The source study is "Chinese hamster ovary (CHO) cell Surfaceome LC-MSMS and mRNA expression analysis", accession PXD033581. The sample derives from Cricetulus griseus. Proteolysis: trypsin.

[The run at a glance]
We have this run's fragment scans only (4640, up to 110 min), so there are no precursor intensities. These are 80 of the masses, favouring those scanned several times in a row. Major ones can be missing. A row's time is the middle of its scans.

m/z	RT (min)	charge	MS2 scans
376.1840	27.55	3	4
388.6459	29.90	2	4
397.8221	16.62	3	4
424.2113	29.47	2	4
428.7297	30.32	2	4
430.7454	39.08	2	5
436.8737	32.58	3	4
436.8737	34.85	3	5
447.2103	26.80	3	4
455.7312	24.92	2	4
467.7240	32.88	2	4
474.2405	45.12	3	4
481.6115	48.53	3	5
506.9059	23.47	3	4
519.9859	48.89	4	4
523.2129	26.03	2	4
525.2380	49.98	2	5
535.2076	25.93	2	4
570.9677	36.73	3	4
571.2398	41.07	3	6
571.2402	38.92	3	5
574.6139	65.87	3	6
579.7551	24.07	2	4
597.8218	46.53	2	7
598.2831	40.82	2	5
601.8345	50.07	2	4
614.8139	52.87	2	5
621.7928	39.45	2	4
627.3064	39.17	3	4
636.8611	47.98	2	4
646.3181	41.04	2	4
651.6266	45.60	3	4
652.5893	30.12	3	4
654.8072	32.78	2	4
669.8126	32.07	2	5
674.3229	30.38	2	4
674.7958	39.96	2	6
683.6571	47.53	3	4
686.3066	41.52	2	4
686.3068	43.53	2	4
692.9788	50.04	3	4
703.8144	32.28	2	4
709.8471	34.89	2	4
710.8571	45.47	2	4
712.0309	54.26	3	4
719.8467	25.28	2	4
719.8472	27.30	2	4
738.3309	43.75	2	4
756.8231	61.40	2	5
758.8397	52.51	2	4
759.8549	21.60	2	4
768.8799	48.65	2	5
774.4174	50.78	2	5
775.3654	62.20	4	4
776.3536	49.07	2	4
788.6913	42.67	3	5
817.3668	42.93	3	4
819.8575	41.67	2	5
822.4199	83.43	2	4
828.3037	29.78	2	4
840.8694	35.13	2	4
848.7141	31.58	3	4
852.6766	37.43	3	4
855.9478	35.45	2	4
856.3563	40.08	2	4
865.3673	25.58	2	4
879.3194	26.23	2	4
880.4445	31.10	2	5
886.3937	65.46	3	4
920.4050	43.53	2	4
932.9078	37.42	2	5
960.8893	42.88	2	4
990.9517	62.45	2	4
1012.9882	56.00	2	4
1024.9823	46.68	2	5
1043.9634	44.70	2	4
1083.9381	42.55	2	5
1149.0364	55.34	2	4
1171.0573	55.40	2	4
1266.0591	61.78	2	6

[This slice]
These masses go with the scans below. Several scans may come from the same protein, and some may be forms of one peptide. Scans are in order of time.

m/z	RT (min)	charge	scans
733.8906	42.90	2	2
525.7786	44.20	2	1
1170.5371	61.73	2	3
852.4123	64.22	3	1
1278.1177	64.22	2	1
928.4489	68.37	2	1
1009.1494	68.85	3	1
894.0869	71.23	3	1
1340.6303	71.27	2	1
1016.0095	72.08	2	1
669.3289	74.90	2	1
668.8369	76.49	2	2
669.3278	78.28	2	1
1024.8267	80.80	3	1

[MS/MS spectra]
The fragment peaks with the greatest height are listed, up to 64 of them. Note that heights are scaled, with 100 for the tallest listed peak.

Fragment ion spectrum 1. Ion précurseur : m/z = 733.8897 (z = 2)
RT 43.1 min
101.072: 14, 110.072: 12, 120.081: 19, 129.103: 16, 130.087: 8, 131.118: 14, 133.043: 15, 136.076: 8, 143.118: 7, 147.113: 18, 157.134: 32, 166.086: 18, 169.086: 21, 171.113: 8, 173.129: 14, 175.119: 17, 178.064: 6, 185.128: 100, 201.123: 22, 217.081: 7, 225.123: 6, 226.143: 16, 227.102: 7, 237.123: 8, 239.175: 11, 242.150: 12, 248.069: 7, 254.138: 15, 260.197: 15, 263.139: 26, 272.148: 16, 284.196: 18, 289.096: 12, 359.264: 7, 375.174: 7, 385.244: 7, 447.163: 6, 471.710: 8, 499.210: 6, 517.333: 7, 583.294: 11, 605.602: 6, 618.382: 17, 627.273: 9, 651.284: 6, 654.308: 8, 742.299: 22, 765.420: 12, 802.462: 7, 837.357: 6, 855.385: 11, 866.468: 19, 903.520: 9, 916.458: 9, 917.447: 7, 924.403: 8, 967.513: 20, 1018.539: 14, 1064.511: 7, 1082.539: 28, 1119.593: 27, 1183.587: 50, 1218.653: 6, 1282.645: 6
Assignment: LAVTN(deam)TTM(ox)TGTVLK
Conf.: very high
From: Stromal interaction molecule 1 (A0A8C2QMI8)
Labelled peaks: y1-H2O = 129.103 | y1-NH3 = 130.087 | internal AV-CO = 143.118 | y1 = 147.113 | a2 = 157.134 | internal AV = 171.113 | internal VT-CO = 173.129 | b2 = 185.128 | internal VT = 201.123 | internal TN(deam) = 217.081 | y2 = 260.197 | b3 = 284.196 | y3 = 359.264 | b4 = 385.244 | y5 = 517.333 | y11-H2O^2 = 583.294 | y6 = 618.382 | y7 = 765.420 | y8-CH4SO = 802.462 | y8 = 866.468 | y9-CH4SO = 903.520 | y9 = 967.513 | y10-CH4SO = 1018.539 | y10 = 1082.539 | y11-CH4SO = 1119.593 | y11 = 1183.587 | y12-CH4SO = 1218.653 | y12 = 1282.645

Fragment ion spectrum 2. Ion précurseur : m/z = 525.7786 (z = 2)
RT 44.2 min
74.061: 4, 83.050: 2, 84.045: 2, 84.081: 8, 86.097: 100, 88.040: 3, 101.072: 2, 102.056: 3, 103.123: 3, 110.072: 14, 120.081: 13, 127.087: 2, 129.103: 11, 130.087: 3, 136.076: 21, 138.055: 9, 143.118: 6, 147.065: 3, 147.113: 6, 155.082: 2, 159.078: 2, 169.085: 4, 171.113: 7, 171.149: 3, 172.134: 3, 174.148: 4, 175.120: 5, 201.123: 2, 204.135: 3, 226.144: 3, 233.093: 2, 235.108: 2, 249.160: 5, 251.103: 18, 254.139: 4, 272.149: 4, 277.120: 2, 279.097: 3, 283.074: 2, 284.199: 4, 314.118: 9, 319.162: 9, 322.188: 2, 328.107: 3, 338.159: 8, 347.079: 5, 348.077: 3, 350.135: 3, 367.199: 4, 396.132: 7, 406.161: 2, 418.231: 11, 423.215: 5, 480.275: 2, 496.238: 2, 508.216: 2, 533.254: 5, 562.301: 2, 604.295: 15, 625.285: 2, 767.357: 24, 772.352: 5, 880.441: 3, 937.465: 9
Assignment: LGIYADVGN(deam)K
Conf.: very high
From: Alpha-galactosidase (Gla, A0A8C2QMJ7)
Labelled peaks: imm K-NH3 = 84.081 | imm L/I = 86.097 | imm D = 88.040 | y1-H2O = 129.103 | y1-NH3 = 130.087 | imm Y = 136.076 | a2 = 143.118 | y1 = 147.113 | b2 = 171.113 | internal YA = 235.108 | b3 = 284.199 | y3 = 319.162 | internal YAD = 350.135 | y4 = 418.231 | y5 = 533.254 | y6 = 604.295 | y7 = 767.357 | y8 = 880.441 | y9 = 937.465

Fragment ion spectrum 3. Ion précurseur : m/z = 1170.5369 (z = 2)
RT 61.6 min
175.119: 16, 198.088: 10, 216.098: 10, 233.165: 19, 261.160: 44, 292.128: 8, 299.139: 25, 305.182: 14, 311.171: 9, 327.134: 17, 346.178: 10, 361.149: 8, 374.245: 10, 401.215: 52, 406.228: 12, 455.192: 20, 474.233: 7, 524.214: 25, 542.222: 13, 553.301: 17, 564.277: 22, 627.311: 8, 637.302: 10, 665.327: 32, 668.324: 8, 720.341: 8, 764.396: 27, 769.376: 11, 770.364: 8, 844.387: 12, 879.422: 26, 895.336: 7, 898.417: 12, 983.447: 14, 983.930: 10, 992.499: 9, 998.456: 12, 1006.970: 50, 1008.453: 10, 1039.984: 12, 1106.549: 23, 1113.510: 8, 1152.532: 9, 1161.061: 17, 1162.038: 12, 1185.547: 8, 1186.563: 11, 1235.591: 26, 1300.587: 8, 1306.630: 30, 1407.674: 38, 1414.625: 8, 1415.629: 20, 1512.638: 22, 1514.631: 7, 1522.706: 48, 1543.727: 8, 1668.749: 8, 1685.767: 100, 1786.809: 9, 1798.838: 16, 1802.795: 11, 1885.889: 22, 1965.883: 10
Assignment: YYQSIYDTAENIN(deam)VTYPER
Conf.: very high
From: Nicastrin (Ncstn, A0A8C2QG42)
Labelled peaks: y1 = 175.119 | internal QS-H2O = 198.088 | internal QS = 216.098 | internal YQ = 292.128 | a2 = 299.139 | b2 = 327.134 | y3 = 401.215 | b3 = 455.192 | b4-H2O = 524.214 | b4 = 542.222 | y4 = 564.277 | b5-H2O = 637.302 | y5 = 665.327 | y6 = 764.396 | y7 = 879.422 | y8 = 992.499 | y9 = 1106.549 | y10 = 1235.591 | y11 = 1306.630 | y12 = 1407.674 | y13 = 1522.706 | y14-NH3 = 1668.749 | y14 = 1685.767 | y15 = 1798.838 | y16 = 1885.889

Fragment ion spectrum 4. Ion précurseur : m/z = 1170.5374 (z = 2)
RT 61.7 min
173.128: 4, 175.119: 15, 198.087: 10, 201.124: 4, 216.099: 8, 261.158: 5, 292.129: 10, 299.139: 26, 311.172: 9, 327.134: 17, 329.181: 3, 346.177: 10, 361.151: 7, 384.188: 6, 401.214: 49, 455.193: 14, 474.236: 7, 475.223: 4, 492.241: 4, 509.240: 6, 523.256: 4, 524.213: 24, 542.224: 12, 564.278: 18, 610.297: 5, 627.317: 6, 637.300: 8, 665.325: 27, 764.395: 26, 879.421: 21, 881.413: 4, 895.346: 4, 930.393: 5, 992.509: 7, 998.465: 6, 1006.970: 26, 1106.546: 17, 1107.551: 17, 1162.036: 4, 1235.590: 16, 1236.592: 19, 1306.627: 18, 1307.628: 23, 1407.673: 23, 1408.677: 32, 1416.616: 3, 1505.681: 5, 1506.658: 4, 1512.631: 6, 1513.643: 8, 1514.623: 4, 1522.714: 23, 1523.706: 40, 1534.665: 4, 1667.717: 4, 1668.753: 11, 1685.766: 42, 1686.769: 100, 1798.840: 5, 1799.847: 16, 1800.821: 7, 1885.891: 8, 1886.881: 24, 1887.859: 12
The same precursor as scan 3 and at about the same time. The peaks in common include scan 3's y9, y10, y11, y12, y13, y14, y15 and y16.
Assignment: YYQSIYDTAENIN(deam)VTYPER
Conf.: very high
From: Nicastrin (Ncstn, A0A8C2QG42)
Labelled peaks: internal SI-CO = 173.128 | y1 = 175.119 | internal QS-H2O = 198.087 | internal SI = 201.124 | internal QS = 216.099 | internal YQ = 292.129 | a2 = 299.139 | internal QSI-H2O = 311.172 | b2 = 327.134 | internal QSI = 329.181 | y3-NH3 = 384.188 | y3 = 401.214 | b3 = 455.193 | b4-H2O = 524.213 | b4 = 542.224 | y4 = 564.278 | b5-H2O = 637.300 | y5 = 665.325 | y6 = 764.395 | y7 = 879.421 | y8 = 992.509 | y17-H2O^2 = 998.465 | y9 = 1106.546 | y9 iso1 = 1107.551 | y10 = 1235.590 | y10 iso1 = 1236.592 | y11 = 1306.627 | y11 iso1 = 1307.628 | y12 = 1407.673 | y12 iso1 = 1408.677 | y13-NH3 = 1505.681 | y13 = 1522.714 | y13 iso1 = 1523.706 | y14-NH3 = 1668.753 | y14 = 1685.766 | y15 = 1798.840 | y16 = 1885.891

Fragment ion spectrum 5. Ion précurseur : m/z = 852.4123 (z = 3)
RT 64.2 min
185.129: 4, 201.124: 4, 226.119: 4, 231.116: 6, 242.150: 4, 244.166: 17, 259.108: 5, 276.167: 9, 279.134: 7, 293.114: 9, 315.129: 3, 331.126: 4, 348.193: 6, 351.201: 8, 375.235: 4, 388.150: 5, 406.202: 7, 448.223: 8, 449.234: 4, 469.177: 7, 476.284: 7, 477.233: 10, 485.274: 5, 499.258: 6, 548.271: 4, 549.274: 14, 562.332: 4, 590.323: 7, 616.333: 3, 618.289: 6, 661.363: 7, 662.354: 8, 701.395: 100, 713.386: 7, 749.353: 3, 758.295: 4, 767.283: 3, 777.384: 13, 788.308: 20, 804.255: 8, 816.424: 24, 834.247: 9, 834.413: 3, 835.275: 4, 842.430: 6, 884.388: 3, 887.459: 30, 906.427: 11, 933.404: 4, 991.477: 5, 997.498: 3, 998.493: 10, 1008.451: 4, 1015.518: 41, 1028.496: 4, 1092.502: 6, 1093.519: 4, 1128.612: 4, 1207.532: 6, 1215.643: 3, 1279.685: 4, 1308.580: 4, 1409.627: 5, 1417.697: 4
Assignment: ALYELAGGTN(deam)FSDSIQADPQTVTR
Conf.: high
From: Nicastrin (Ncstn, A0A8C2QG42)
Labelled peaks: b2 = 185.129 | internal SI = 201.124 | internal PQ = 226.119 | internal IQ = 242.150 | y2 = 276.167 | internal YE = 293.114 | internal QAD = 315.129 | internal GGTN(deam) = 331.126 | b3 = 348.193 | y6^2 = 351.201 | y3 = 375.235 | y4 = 476.284 | b4 = 477.233 | y9-H2O^2 = 499.258 | b5 = 590.323 | b6 = 661.363 | y6 = 701.395 | y7 = 816.424 | y8 = 887.459 | b10 = 991.477 | y9-H2O = 997.498 | y9-NH3 = 998.493 | y9 = 1015.518 | y10 = 1128.612 | y11 = 1215.643 | b14-H2O = 1409.627 | y13 = 1417.697

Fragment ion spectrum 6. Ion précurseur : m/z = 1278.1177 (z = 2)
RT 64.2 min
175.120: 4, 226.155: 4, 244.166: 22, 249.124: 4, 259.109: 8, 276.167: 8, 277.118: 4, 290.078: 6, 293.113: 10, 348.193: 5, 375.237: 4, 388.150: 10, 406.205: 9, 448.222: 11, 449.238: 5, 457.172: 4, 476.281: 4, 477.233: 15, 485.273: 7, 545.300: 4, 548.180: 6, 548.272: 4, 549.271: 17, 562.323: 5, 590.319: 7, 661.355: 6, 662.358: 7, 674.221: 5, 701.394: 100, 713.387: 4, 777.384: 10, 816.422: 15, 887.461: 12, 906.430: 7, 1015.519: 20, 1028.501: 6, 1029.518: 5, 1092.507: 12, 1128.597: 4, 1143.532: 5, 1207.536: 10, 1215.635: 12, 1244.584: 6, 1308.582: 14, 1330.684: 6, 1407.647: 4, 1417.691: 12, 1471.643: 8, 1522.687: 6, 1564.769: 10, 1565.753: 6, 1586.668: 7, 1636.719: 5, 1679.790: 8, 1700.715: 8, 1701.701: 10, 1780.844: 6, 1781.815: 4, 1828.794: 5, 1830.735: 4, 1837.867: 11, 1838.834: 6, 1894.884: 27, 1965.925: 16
The same neutral mass as scan 5, at another charge and at about the same time. Recurring here: scan 5's y4, y6, y7, y8, y9, y10, y11 and y13.
Assignment: ALYELAGGTN(deam)FSDSIQADPQTVTR
Conf.: high
From: Nicastrin (Ncstn, A0A8C2QG42)
Labelled peaks: y1 = 175.120 | y2 = 276.167 | internal YE = 293.113 | b3 = 348.193 | y3 = 375.237 | a4 = 449.238 | y4 = 476.281 | b4 = 477.233 | a5 = 562.323 | b5 = 590.319 | b6 = 661.355 | y6 = 701.394 | y7 = 816.422 | y8 = 887.461 | y9 = 1015.519 | y10 = 1128.597 | y11 = 1215.635 | y13 = 1417.691 | b15-H2O = 1522.687 | y14 = 1564.769 | y15 = 1679.790 | y16 = 1780.844 | y17 = 1837.867 | y18 = 1894.884 | y19 = 1965.925

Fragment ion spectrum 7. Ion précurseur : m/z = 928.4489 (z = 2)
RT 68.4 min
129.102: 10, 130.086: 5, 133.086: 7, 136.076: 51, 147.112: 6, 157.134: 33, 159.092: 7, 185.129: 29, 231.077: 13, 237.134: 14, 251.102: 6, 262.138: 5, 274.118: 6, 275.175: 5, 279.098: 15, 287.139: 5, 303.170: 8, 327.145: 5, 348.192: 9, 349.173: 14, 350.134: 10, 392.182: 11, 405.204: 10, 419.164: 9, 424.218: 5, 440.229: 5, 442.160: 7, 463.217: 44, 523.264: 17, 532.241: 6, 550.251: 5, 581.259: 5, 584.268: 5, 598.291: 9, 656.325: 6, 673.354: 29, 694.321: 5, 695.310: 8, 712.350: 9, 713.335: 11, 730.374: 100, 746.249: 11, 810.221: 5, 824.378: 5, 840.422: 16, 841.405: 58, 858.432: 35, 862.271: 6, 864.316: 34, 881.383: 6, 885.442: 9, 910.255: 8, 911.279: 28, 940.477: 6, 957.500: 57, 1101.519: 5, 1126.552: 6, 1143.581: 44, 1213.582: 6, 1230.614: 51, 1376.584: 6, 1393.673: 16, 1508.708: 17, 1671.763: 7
Assignment: ALYDYSWVQGPLNSN(deam)K
Conf.: very high
From: Nicastrin (Ncstn, A0A8C2QG42)
Labelled peaks: y1-H2O = 129.102 | y1-NH3 = 130.086 | imm Y = 136.076 | y1 = 147.112 | a2 = 157.134 | imm W = 159.092 | b2 = 185.129 | internal YS = 251.102 | y2 = 262.138 | internal SW = 274.118 | internal YD = 279.098 | b3 = 348.192 | y3 = 349.173 | internal LYD = 392.182 | internal YDY = 442.160 | b4 = 463.217 | y6-NH3 = 656.325 | y6 = 673.354 | b6-H2O = 695.310 | y7 = 730.374 | y8-H2O = 840.422 | y8-NH3 = 841.405 | y8 = 858.432 | b7-H2O = 881.383 | y9-NH3 = 940.477 | y9 = 957.500 | y10-NH3 = 1126.552 | y10 = 1143.581 | y11-NH3 = 1213.582 | y11 = 1230.614 | b12 = 1393.673 | y13 = 1508.708 | y14 = 1671.763

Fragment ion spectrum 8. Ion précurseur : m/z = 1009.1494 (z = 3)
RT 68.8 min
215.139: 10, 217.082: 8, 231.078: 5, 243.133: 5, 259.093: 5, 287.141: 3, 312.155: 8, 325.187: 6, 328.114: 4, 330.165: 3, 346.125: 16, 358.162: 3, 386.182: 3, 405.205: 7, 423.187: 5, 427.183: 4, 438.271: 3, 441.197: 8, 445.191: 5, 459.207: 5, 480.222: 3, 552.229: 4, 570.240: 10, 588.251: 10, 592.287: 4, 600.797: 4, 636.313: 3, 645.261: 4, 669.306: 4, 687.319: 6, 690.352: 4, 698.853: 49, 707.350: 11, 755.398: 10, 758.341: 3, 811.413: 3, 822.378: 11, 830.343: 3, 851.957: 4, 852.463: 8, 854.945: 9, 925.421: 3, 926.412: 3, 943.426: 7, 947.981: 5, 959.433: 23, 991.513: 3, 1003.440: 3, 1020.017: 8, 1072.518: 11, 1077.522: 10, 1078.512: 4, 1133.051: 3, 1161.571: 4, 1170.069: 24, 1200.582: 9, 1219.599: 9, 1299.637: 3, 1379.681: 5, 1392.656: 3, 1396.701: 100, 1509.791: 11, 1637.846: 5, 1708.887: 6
Assignment: ELSEEVGQN[+0.9840]GSWAQIPVQIHNATC[+58.0055]TVR
Conf.: high
From: Tyrosine-protein kinase Mer (Mertk, A0A8C2QLE7)
Labelled peaks: a2 = 215.139 | internal SE = 217.082 | b2 = 243.133 | internal EE = 259.093 | b3-H2O = 312.155 | internal PVQ = 325.187 | internal SEE-H2O = 328.114 | b3 = 330.165 | internal SEE = 346.125 | internal EEV = 358.162 | internal WAQ = 386.182 | internal QIPV = 438.271 | b4-H2O = 441.197 | internal SEEV = 445.191 | b4 = 459.207 | y8^2 = 480.222 | b5-H2O = 570.240 | b5 = 588.251 | y10-NH3^2 = 592.287 | y10^2 = 600.797 | b6-H2O = 669.306 | b6 = 687.319 | y12-NH3^2 = 690.352 | y12^2 = 698.853 | y13^2 = 755.398 | y7 = 822.378 | y15^2 = 854.945 | y16^2 = 947.981 | y8 = 959.433 | y17^2 = 991.513 | y18^2 = 1020.017 | y9 = 1072.518 | y19^2 = 1077.522 | y20-NH3^2 = 1133.051 | y21-NH3^2 = 1161.571 | y21^2 = 1170.069 | y10 = 1200.582 | y22^2 = 1219.599 | y11 = 1299.637 | y12-NH3 = 1379.681 | y12 = 1396.701 | y13 = 1509.791 | y14 = 1637.846 | y15 = 1708.887

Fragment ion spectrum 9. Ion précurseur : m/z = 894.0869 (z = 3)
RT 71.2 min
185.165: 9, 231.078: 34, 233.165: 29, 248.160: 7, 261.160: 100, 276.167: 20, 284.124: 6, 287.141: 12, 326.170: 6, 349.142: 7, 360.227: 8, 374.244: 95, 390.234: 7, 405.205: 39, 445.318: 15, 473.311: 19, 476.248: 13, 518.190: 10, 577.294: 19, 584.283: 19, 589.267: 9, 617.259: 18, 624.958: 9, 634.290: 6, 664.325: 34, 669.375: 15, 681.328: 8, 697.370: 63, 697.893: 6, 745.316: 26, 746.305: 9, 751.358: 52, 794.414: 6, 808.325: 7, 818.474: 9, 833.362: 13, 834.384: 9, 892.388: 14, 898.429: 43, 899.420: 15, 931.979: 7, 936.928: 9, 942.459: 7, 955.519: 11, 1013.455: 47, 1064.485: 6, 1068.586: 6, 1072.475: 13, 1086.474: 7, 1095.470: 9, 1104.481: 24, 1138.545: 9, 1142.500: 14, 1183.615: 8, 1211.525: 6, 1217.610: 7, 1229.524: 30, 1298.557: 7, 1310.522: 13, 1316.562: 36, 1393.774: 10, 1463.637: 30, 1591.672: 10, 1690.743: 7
Assignment: LFLVPEGSM(ox)VQFSSEN(deam)FSSTAETR
Conf.: very high
From: Transforming growth factor beta receptor type 3 (Tgfbr3, G3HEB6)
Labelled peaks: a2 = 233.165 | b2 = 261.160 | y2 = 276.167 | internal PEG = 284.124 | internal VPE = 326.170 | internal FLV = 360.227 | b3 = 374.244 | y3 = 405.205 | a4 = 445.318 | b4 = 473.311 | y4 = 476.248 | internal PEGSM(ox) = 518.190 | y5 = 577.294 | internal PEGSM(ox)V = 617.259 | y6 = 664.325 | y7 = 751.358 | y8 = 898.429 | y9 = 1013.455 | y20-CH4SO^2 = 1072.475 | y20-H2O^2 = 1095.470 | y20^2 = 1104.481 | y10 = 1142.500 | y11-H2O = 1211.525 | b11 = 1217.610 | y11 = 1229.524 | y12-H2O = 1298.557 | y12 = 1316.562 | y13 = 1463.637 | y14 = 1591.672 | y15 = 1690.743

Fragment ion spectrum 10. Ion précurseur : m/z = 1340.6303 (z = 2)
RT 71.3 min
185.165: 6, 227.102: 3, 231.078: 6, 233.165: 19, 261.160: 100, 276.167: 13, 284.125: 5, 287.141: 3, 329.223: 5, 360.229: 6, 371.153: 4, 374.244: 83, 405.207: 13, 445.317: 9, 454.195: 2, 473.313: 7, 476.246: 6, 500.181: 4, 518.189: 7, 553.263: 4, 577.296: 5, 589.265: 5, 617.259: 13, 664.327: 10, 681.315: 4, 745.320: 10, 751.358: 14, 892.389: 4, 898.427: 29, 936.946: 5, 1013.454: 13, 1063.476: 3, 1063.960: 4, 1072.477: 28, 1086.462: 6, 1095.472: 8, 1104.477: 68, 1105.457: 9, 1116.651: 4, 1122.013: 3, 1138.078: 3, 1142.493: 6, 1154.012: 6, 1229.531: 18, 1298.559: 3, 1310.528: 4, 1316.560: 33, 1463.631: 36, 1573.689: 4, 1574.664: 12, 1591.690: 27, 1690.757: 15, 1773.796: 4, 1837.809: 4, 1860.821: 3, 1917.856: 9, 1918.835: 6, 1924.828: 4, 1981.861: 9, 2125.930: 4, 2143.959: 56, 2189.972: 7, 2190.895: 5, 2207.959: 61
The same neutral mass as scan 9, in a different charge state and at about the same time. The peaks in common include scan 9's y9, y10, y11, y12, y13, y14, y15 and y20^2.
Assignment: LFLVPEGSM(ox)VQFSSEN(deam)FSSTAETR
Conf.: very high
From: Transforming growth factor beta receptor type 3 (Tgfbr3, G3HEB6)
Labelled peaks: internal PE = 227.102 | a2 = 233.165 | b2 = 261.160 | y2 = 276.167 | internal PEG = 284.125 | internal FLV = 360.229 | b3 = 374.244 | y3 = 405.207 | a4 = 445.317 | b4 = 473.313 | y4 = 476.246 | internal PEGSM(ox) = 518.189 | y5 = 577.296 | internal PEGSM(ox)V = 617.259 | y6 = 664.327 | y7 = 751.358 | y8 = 898.427 | y9 = 1013.454 | y20-CH4SO^2 = 1072.477 | y20-H2O^2 = 1095.472 | y20^2 = 1104.477 | y21-CH4SO^2 = 1122.013 | y10 = 1142.493 | y21^2 = 1154.012 | y11 = 1229.531 | y12-H2O = 1298.559 | y12 = 1316.560 | y13 = 1463.631 | y14-H2O = 1573.689 | y14-NH3 = 1574.664 | y14 = 1591.690 | y15 = 1690.757 | y16-CH4SO = 1773.796 | y16 = 1837.809 | y17-CH4SO = 1860.821 | y18-CH4SO = 1917.856 | y17 = 1924.828 | y18 = 1981.861 | y20 = 2207.959

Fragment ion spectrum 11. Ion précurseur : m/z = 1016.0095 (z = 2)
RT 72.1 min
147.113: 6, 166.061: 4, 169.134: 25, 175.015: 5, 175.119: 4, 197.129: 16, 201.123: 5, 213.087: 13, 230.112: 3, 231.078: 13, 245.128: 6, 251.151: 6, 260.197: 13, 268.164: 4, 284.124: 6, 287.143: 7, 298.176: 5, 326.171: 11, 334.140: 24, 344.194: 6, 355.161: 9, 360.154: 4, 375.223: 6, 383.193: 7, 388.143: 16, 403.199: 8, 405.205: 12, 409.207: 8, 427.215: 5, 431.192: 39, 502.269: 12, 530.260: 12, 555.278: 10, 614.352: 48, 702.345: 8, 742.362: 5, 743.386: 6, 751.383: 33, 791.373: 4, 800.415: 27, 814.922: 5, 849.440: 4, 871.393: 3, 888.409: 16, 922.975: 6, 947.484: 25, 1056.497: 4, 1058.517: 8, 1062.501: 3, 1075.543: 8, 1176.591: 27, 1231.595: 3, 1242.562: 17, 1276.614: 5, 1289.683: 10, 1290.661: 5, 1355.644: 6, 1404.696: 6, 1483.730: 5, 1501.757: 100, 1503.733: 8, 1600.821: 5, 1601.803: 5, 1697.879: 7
Assignment: ADFPVPN(deam)ITQFGEPAADIK
Conf.: very high
From: Ig-like domain-containing protein (A0A8C2QDC0)
Labelled peaks: y1 = 147.113 | internal PV-CO = 169.134 | internal PV = 197.129 | internal PN(deam) = 213.087 | internal TQ = 230.112 | internal FP = 245.128 | y2 = 260.197 | internal GEP = 284.124 | internal PN(deam)I = 326.171 | b3 = 334.140 | internal FPV = 344.194 | internal GEPA = 355.161 | internal DFP = 360.154 | y3 = 375.223 | a4 = 403.199 | internal PVPN(deam) = 409.207 | internal PN(deam)IT = 427.215 | b4 = 431.192 | a5 = 502.269 | b5 = 530.260 | internal PN(deam)ITQ = 555.278 | y6 = 614.352 | internal PN(deam)ITQF = 702.345 | y14^2 = 751.383 | y8 = 800.415 | y16^2 = 849.440 | y17^2 = 922.975 | y9 = 947.484 | y10-NH3 = 1058.517 | y10 = 1075.543 | y11 = 1176.591 | b11 = 1231.595 | y12 = 1289.683 | y13 = 1404.696 | y14 = 1501.757 | y15 = 1600.821 | y16 = 1697.879

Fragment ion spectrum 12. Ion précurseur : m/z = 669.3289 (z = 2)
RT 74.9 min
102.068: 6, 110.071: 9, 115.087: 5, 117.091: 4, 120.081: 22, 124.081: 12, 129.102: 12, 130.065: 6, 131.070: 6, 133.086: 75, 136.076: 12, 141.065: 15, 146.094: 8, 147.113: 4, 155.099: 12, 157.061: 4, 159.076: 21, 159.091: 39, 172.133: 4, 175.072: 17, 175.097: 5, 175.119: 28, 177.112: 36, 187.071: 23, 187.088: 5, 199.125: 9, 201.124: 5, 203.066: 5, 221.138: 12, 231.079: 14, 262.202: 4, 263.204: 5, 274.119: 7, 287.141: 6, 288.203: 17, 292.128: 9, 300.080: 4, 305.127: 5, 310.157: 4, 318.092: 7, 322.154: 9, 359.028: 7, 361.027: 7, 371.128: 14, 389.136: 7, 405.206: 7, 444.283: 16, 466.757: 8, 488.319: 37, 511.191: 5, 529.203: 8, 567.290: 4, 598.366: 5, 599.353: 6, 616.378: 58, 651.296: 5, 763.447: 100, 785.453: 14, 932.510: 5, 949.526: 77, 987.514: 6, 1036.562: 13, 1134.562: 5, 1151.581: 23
Assignment: AN(deam)N(deam)SWFQSILR
Conf.: very high
From: Nicastrin (Ncstn, A0A8C2QG42)
Labelled peaks: imm F = 120.081 | a2 = 159.076 | imm W = 159.091 | internal N(deam)S-CO = 175.072 | y1 = 175.119 | b2 = 187.071 | internal SI = 201.124 | internal N(deam)S = 203.066 | internal SW = 274.119 | y2 = 288.203 | internal N(deam)N(deam)S-H2O = 300.080 | internal N(deam)N(deam)S = 318.092 | b4 = 389.136 | y7-NH3^2 = 466.757 | y4 = 488.319 | y9-H2O^2 = 567.290 | y5-H2O = 598.366 | y5-NH3 = 599.353 | y5 = 616.378 | y6 = 763.447 | y7-NH3 = 932.510 | y7 = 949.526 | y8 = 1036.562 | y9-NH3 = 1134.562 | y9 = 1151.581

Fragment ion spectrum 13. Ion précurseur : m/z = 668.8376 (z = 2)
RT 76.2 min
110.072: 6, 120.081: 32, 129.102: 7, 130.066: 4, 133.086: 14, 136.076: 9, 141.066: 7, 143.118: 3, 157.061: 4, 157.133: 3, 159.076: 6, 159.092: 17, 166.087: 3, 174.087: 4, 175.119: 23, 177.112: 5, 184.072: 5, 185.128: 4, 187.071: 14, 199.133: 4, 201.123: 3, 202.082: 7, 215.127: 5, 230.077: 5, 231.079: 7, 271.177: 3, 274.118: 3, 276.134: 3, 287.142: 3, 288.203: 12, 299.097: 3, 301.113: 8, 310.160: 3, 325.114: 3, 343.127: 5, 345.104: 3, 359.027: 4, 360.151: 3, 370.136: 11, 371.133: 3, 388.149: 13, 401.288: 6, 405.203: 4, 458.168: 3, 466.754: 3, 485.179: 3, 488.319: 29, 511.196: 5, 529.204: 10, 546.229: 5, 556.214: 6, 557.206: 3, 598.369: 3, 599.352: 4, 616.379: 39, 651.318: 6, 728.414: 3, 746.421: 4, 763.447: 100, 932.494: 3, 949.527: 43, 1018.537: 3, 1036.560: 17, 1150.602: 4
Compared with scan 12, this peptide measures about 0.98 Da lighter. Recurring here: scan 12's b2, y1, y2, y4, y5, y6, y7 and y8. Shifted by that mass: scan 12's b4 to 388.149, y9 to 1150.602.
Assignment: AN(deam)NSWFQSILR
Conf.: very high
From: Nicastrin (Ncstn, A0A8C2QG42)
Labelled peaks: imm F = 120.081 | a2 = 159.076 | imm W = 159.092 | internal NS-CO = 174.087 | y1 = 175.119 | internal NS-H2O = 184.072 | b2 = 187.071 | internal SI = 201.123 | internal NS = 202.082 | internal N(deam)N = 230.077 | y2-NH3 = 271.177 | internal SW = 274.118 | internal FQ = 276.134 | y2 = 288.203 | b3 = 301.113 | a4 = 360.151 | b4-H2O = 370.136 | b4 = 388.149 | y3 = 401.288 | y7-NH3^2 = 466.754 | y4 = 488.319 | b5-H2O = 556.214 | b5-NH3 = 557.206 | y5-H2O = 598.369 | y5-NH3 = 599.352 | y5 = 616.379 | y6-NH3 = 746.421 | y6 = 763.447 | y7-NH3 = 932.494 | y7 = 949.527 | y8 = 1036.560 | y9 = 1150.602

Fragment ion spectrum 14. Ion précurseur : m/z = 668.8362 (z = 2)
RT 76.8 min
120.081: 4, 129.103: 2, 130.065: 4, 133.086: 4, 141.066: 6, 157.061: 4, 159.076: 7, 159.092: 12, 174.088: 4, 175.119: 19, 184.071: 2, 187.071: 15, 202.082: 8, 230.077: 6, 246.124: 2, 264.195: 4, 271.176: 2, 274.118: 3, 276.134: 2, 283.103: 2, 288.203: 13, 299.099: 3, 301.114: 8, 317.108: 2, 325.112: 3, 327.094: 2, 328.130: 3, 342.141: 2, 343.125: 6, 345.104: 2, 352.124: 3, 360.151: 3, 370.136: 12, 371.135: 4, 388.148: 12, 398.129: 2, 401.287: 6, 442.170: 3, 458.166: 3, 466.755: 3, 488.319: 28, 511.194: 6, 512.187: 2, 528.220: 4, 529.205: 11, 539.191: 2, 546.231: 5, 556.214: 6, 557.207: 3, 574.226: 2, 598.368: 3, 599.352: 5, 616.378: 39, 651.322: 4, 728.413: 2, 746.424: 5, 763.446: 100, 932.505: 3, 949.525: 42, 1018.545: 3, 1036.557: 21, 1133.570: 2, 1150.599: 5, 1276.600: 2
Same precursor as scan 13. Recurring here: scan 13's y2, y3, y4, y5, y6, y7, y8 and y9.
Assignment: AN(deam)NSWFQSILR
Conf.: very high
From: Nicastrin (Ncstn, A0A8C2QG42)
Labelled peaks: imm F = 120.081 | a2 = 159.076 | imm W = 159.092 | internal NS-CO = 174.088 | y1 = 175.119 | internal NS-H2O = 184.071 | b2 = 187.071 | internal NS = 202.082 | internal N(deam)N = 230.077 | internal SW-CO = 246.124 | y2-NH3 = 271.176 | internal SW = 274.118 | internal FQ = 276.134 | b3-H2O = 283.103 | y2 = 288.203 | internal N(deam)NS-H2O = 299.099 | b3 = 301.114 | internal N(deam)NS = 317.108 | a4 = 360.151 | b4-H2O = 370.136 | b4 = 388.148 | y3 = 401.287 | y7-NH3^2 = 466.755 | y4 = 488.319 | a5 = 546.231 | b5-H2O = 556.214 | b5 = 574.226 | y5-H2O = 598.368 | y5-NH3 = 599.352 | y5 = 616.378 | y6-NH3 = 746.424 | y6 = 763.446 | y7-NH3 = 932.505 | y7 = 949.525 | y8-H2O = 1018.545 | y8 = 1036.557 | y9-NH3 = 1133.570 | y9 = 1150.599

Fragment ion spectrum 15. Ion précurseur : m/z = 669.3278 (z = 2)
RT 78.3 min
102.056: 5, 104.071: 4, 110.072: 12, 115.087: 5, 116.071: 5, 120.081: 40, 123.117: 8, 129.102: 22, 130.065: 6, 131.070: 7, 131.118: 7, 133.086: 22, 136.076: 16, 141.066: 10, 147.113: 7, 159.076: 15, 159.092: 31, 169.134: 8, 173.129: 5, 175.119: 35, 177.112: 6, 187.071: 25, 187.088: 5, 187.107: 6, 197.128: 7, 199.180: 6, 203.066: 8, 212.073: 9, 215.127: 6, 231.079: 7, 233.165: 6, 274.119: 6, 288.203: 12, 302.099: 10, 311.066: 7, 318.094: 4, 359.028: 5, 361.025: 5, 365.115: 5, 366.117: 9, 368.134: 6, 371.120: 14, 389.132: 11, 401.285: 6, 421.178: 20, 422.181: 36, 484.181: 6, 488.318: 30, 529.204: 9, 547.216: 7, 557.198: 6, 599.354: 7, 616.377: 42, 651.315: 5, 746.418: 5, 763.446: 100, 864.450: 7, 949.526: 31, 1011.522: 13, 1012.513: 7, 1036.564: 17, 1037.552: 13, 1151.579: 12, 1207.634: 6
The same precursor as scan 12, but 3 min later. Shared peaks include scan 12's y1, y2, y4, y5, y6, y7, y8 and y9.
Assignment: AN(deam)N(deam)SWFQSILR
Conf.: very high
From: Nicastrin (Ncstn, A0A8C2QG42)
Labelled peaks: imm F = 120.081 | a2 = 159.076 | imm W = 159.092 | y1 = 175.119 | b2 = 187.071 | internal N(deam)S = 203.066 | internal SW = 274.119 | y2 = 288.203 | b3 = 302.099 | internal N(deam)N(deam)S = 318.094 | b4-H2O = 371.120 | b4 = 389.132 | y3 = 401.285 | y4 = 488.318 | b5-H2O = 557.198 | y5-NH3 = 599.354 | y5 = 616.377 | y6-NH3 = 746.418 | y6 = 763.446 | y7 = 949.526 | y8 = 1036.564 | y9 = 1151.579

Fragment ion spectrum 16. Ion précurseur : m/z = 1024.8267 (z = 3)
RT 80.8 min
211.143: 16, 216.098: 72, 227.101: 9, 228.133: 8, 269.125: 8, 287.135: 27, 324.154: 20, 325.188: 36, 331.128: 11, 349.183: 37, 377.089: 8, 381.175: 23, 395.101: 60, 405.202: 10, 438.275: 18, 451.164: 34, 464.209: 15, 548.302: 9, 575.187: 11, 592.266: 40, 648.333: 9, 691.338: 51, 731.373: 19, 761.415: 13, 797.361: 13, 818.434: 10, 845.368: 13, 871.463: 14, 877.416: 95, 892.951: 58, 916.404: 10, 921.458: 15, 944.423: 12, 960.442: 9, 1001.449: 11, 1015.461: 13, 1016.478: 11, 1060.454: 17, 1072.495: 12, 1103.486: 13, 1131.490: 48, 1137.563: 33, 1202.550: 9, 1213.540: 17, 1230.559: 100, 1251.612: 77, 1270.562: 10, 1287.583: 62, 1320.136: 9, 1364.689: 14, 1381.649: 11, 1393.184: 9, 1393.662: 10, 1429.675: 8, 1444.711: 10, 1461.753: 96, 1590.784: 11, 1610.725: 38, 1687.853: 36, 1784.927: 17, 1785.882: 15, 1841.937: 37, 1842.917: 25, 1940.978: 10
Assignment: NTAFNLTC[+58.0055]HAVGPPEPINIFWVQN[+0.9840]SSR at M+1
Conf.: high
From: Tyrosine-protein kinase Mer (Mertk, A0A8C2QLE7)
Labelled peaks: internal PI = 211.143 | b2 = 216.098 | internal PE = 227.101 | internal NL = 228.133 | b3-H2O = 269.125 | b3 = 287.135 | internal PPE = 324.154 | internal PIN = 325.188 | internal QN[+0.9840]S = 331.128 | y3 = 349.183 | internal GPPE = 381.175 | internal PINI = 438.275 | y4 = 464.209 | y5 = 592.266 | internal PPEPIN = 648.333 | y6 = 691.338 | y12^2 = 731.373 | b15-NH3^2 = 797.361 | y7 = 877.416 | y15^2 = 892.951 | y16^2 = 921.458 | b9 = 1060.454 | b10 = 1131.490 | y9 = 1137.563 | b11-NH3 = 1213.540 | b11 = 1230.559 | y10 = 1251.612 | b12-NH3 = 1270.562 | b12 = 1287.583 | y11 = 1364.689 | y24^2 = 1393.184 | y12-NH3 = 1444.711 | y12 = 1461.753 | y13 = 1590.784 | b15 = 1610.725 | y14 = 1687.853 | y15 = 1784.927 | y16 = 1841.937 | y17 = 1940.978

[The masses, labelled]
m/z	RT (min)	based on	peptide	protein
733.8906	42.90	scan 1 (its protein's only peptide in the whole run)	LAVTN(deam)TTM(ox)TGTVLK	Stromal interaction molecule 1 (A0A8C2QMI8) (rests on one peptide)
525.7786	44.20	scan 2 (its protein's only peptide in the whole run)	LGIYADVGN(deam)K	Gla (rests on one peptide)
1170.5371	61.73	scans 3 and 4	YYQSIYDTAENIN(deam)VTYPER	Ncstn
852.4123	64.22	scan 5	ALYELAGGTN(deam)FSDSIQADPQTVTR	Ncstn
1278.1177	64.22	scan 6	ALYELAGGTN(deam)FSDSIQADPQTVTR	Ncstn
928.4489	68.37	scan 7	ALYDYSWVQGPLNSN(deam)K	Ncstn
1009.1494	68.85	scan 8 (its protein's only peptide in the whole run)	ELSEEVGQN[+0.9840]GSWAQIPVQIHNATC[+58.0055]TVR	Mertk (rests on one peptide)
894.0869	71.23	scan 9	LFLVPEGSM(ox)VQFSSEN(deam)FSSTAETR	Tgfbr3
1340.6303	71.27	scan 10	LFLVPEGSM(ox)VQFSSEN(deam)FSSTAETR	Tgfbr3
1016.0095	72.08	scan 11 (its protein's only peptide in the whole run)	ADFPVPN(deam)ITQFGEPAADIK	Ig-like domain-containing protein (A0A8C2QDC0) (rests on one peptide)
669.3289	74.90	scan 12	AN(deam)N(deam)SWFQSILR	Ncstn
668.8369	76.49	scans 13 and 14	AN(deam)NSWFQSILR	Ncstn
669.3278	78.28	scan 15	AN(deam)N(deam)SWFQSILR	Ncstn
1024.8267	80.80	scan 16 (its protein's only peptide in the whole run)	NTAFNLTC[+58.0055]HAVGPPEPINIFWVQN[+0.9840]SSR at M+1	Mertk (rests on one peptide)

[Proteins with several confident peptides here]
- Scans 3, 4, 5, 6, 7, 12, 13, 14 and 15: 4 peptides of Nicastrin (Ncstn, A0A8C2QG42). These scans cover residues 452-470, 497-520, 529-539 and 598-613 of its 709 residues.
- Scans 8 and 16: 2 peptides of Tyrosine-protein kinase Mer (Mertk, A0A8C2QLE7). These scans cover residues 222-248 and 446-472 of its 1011 residues.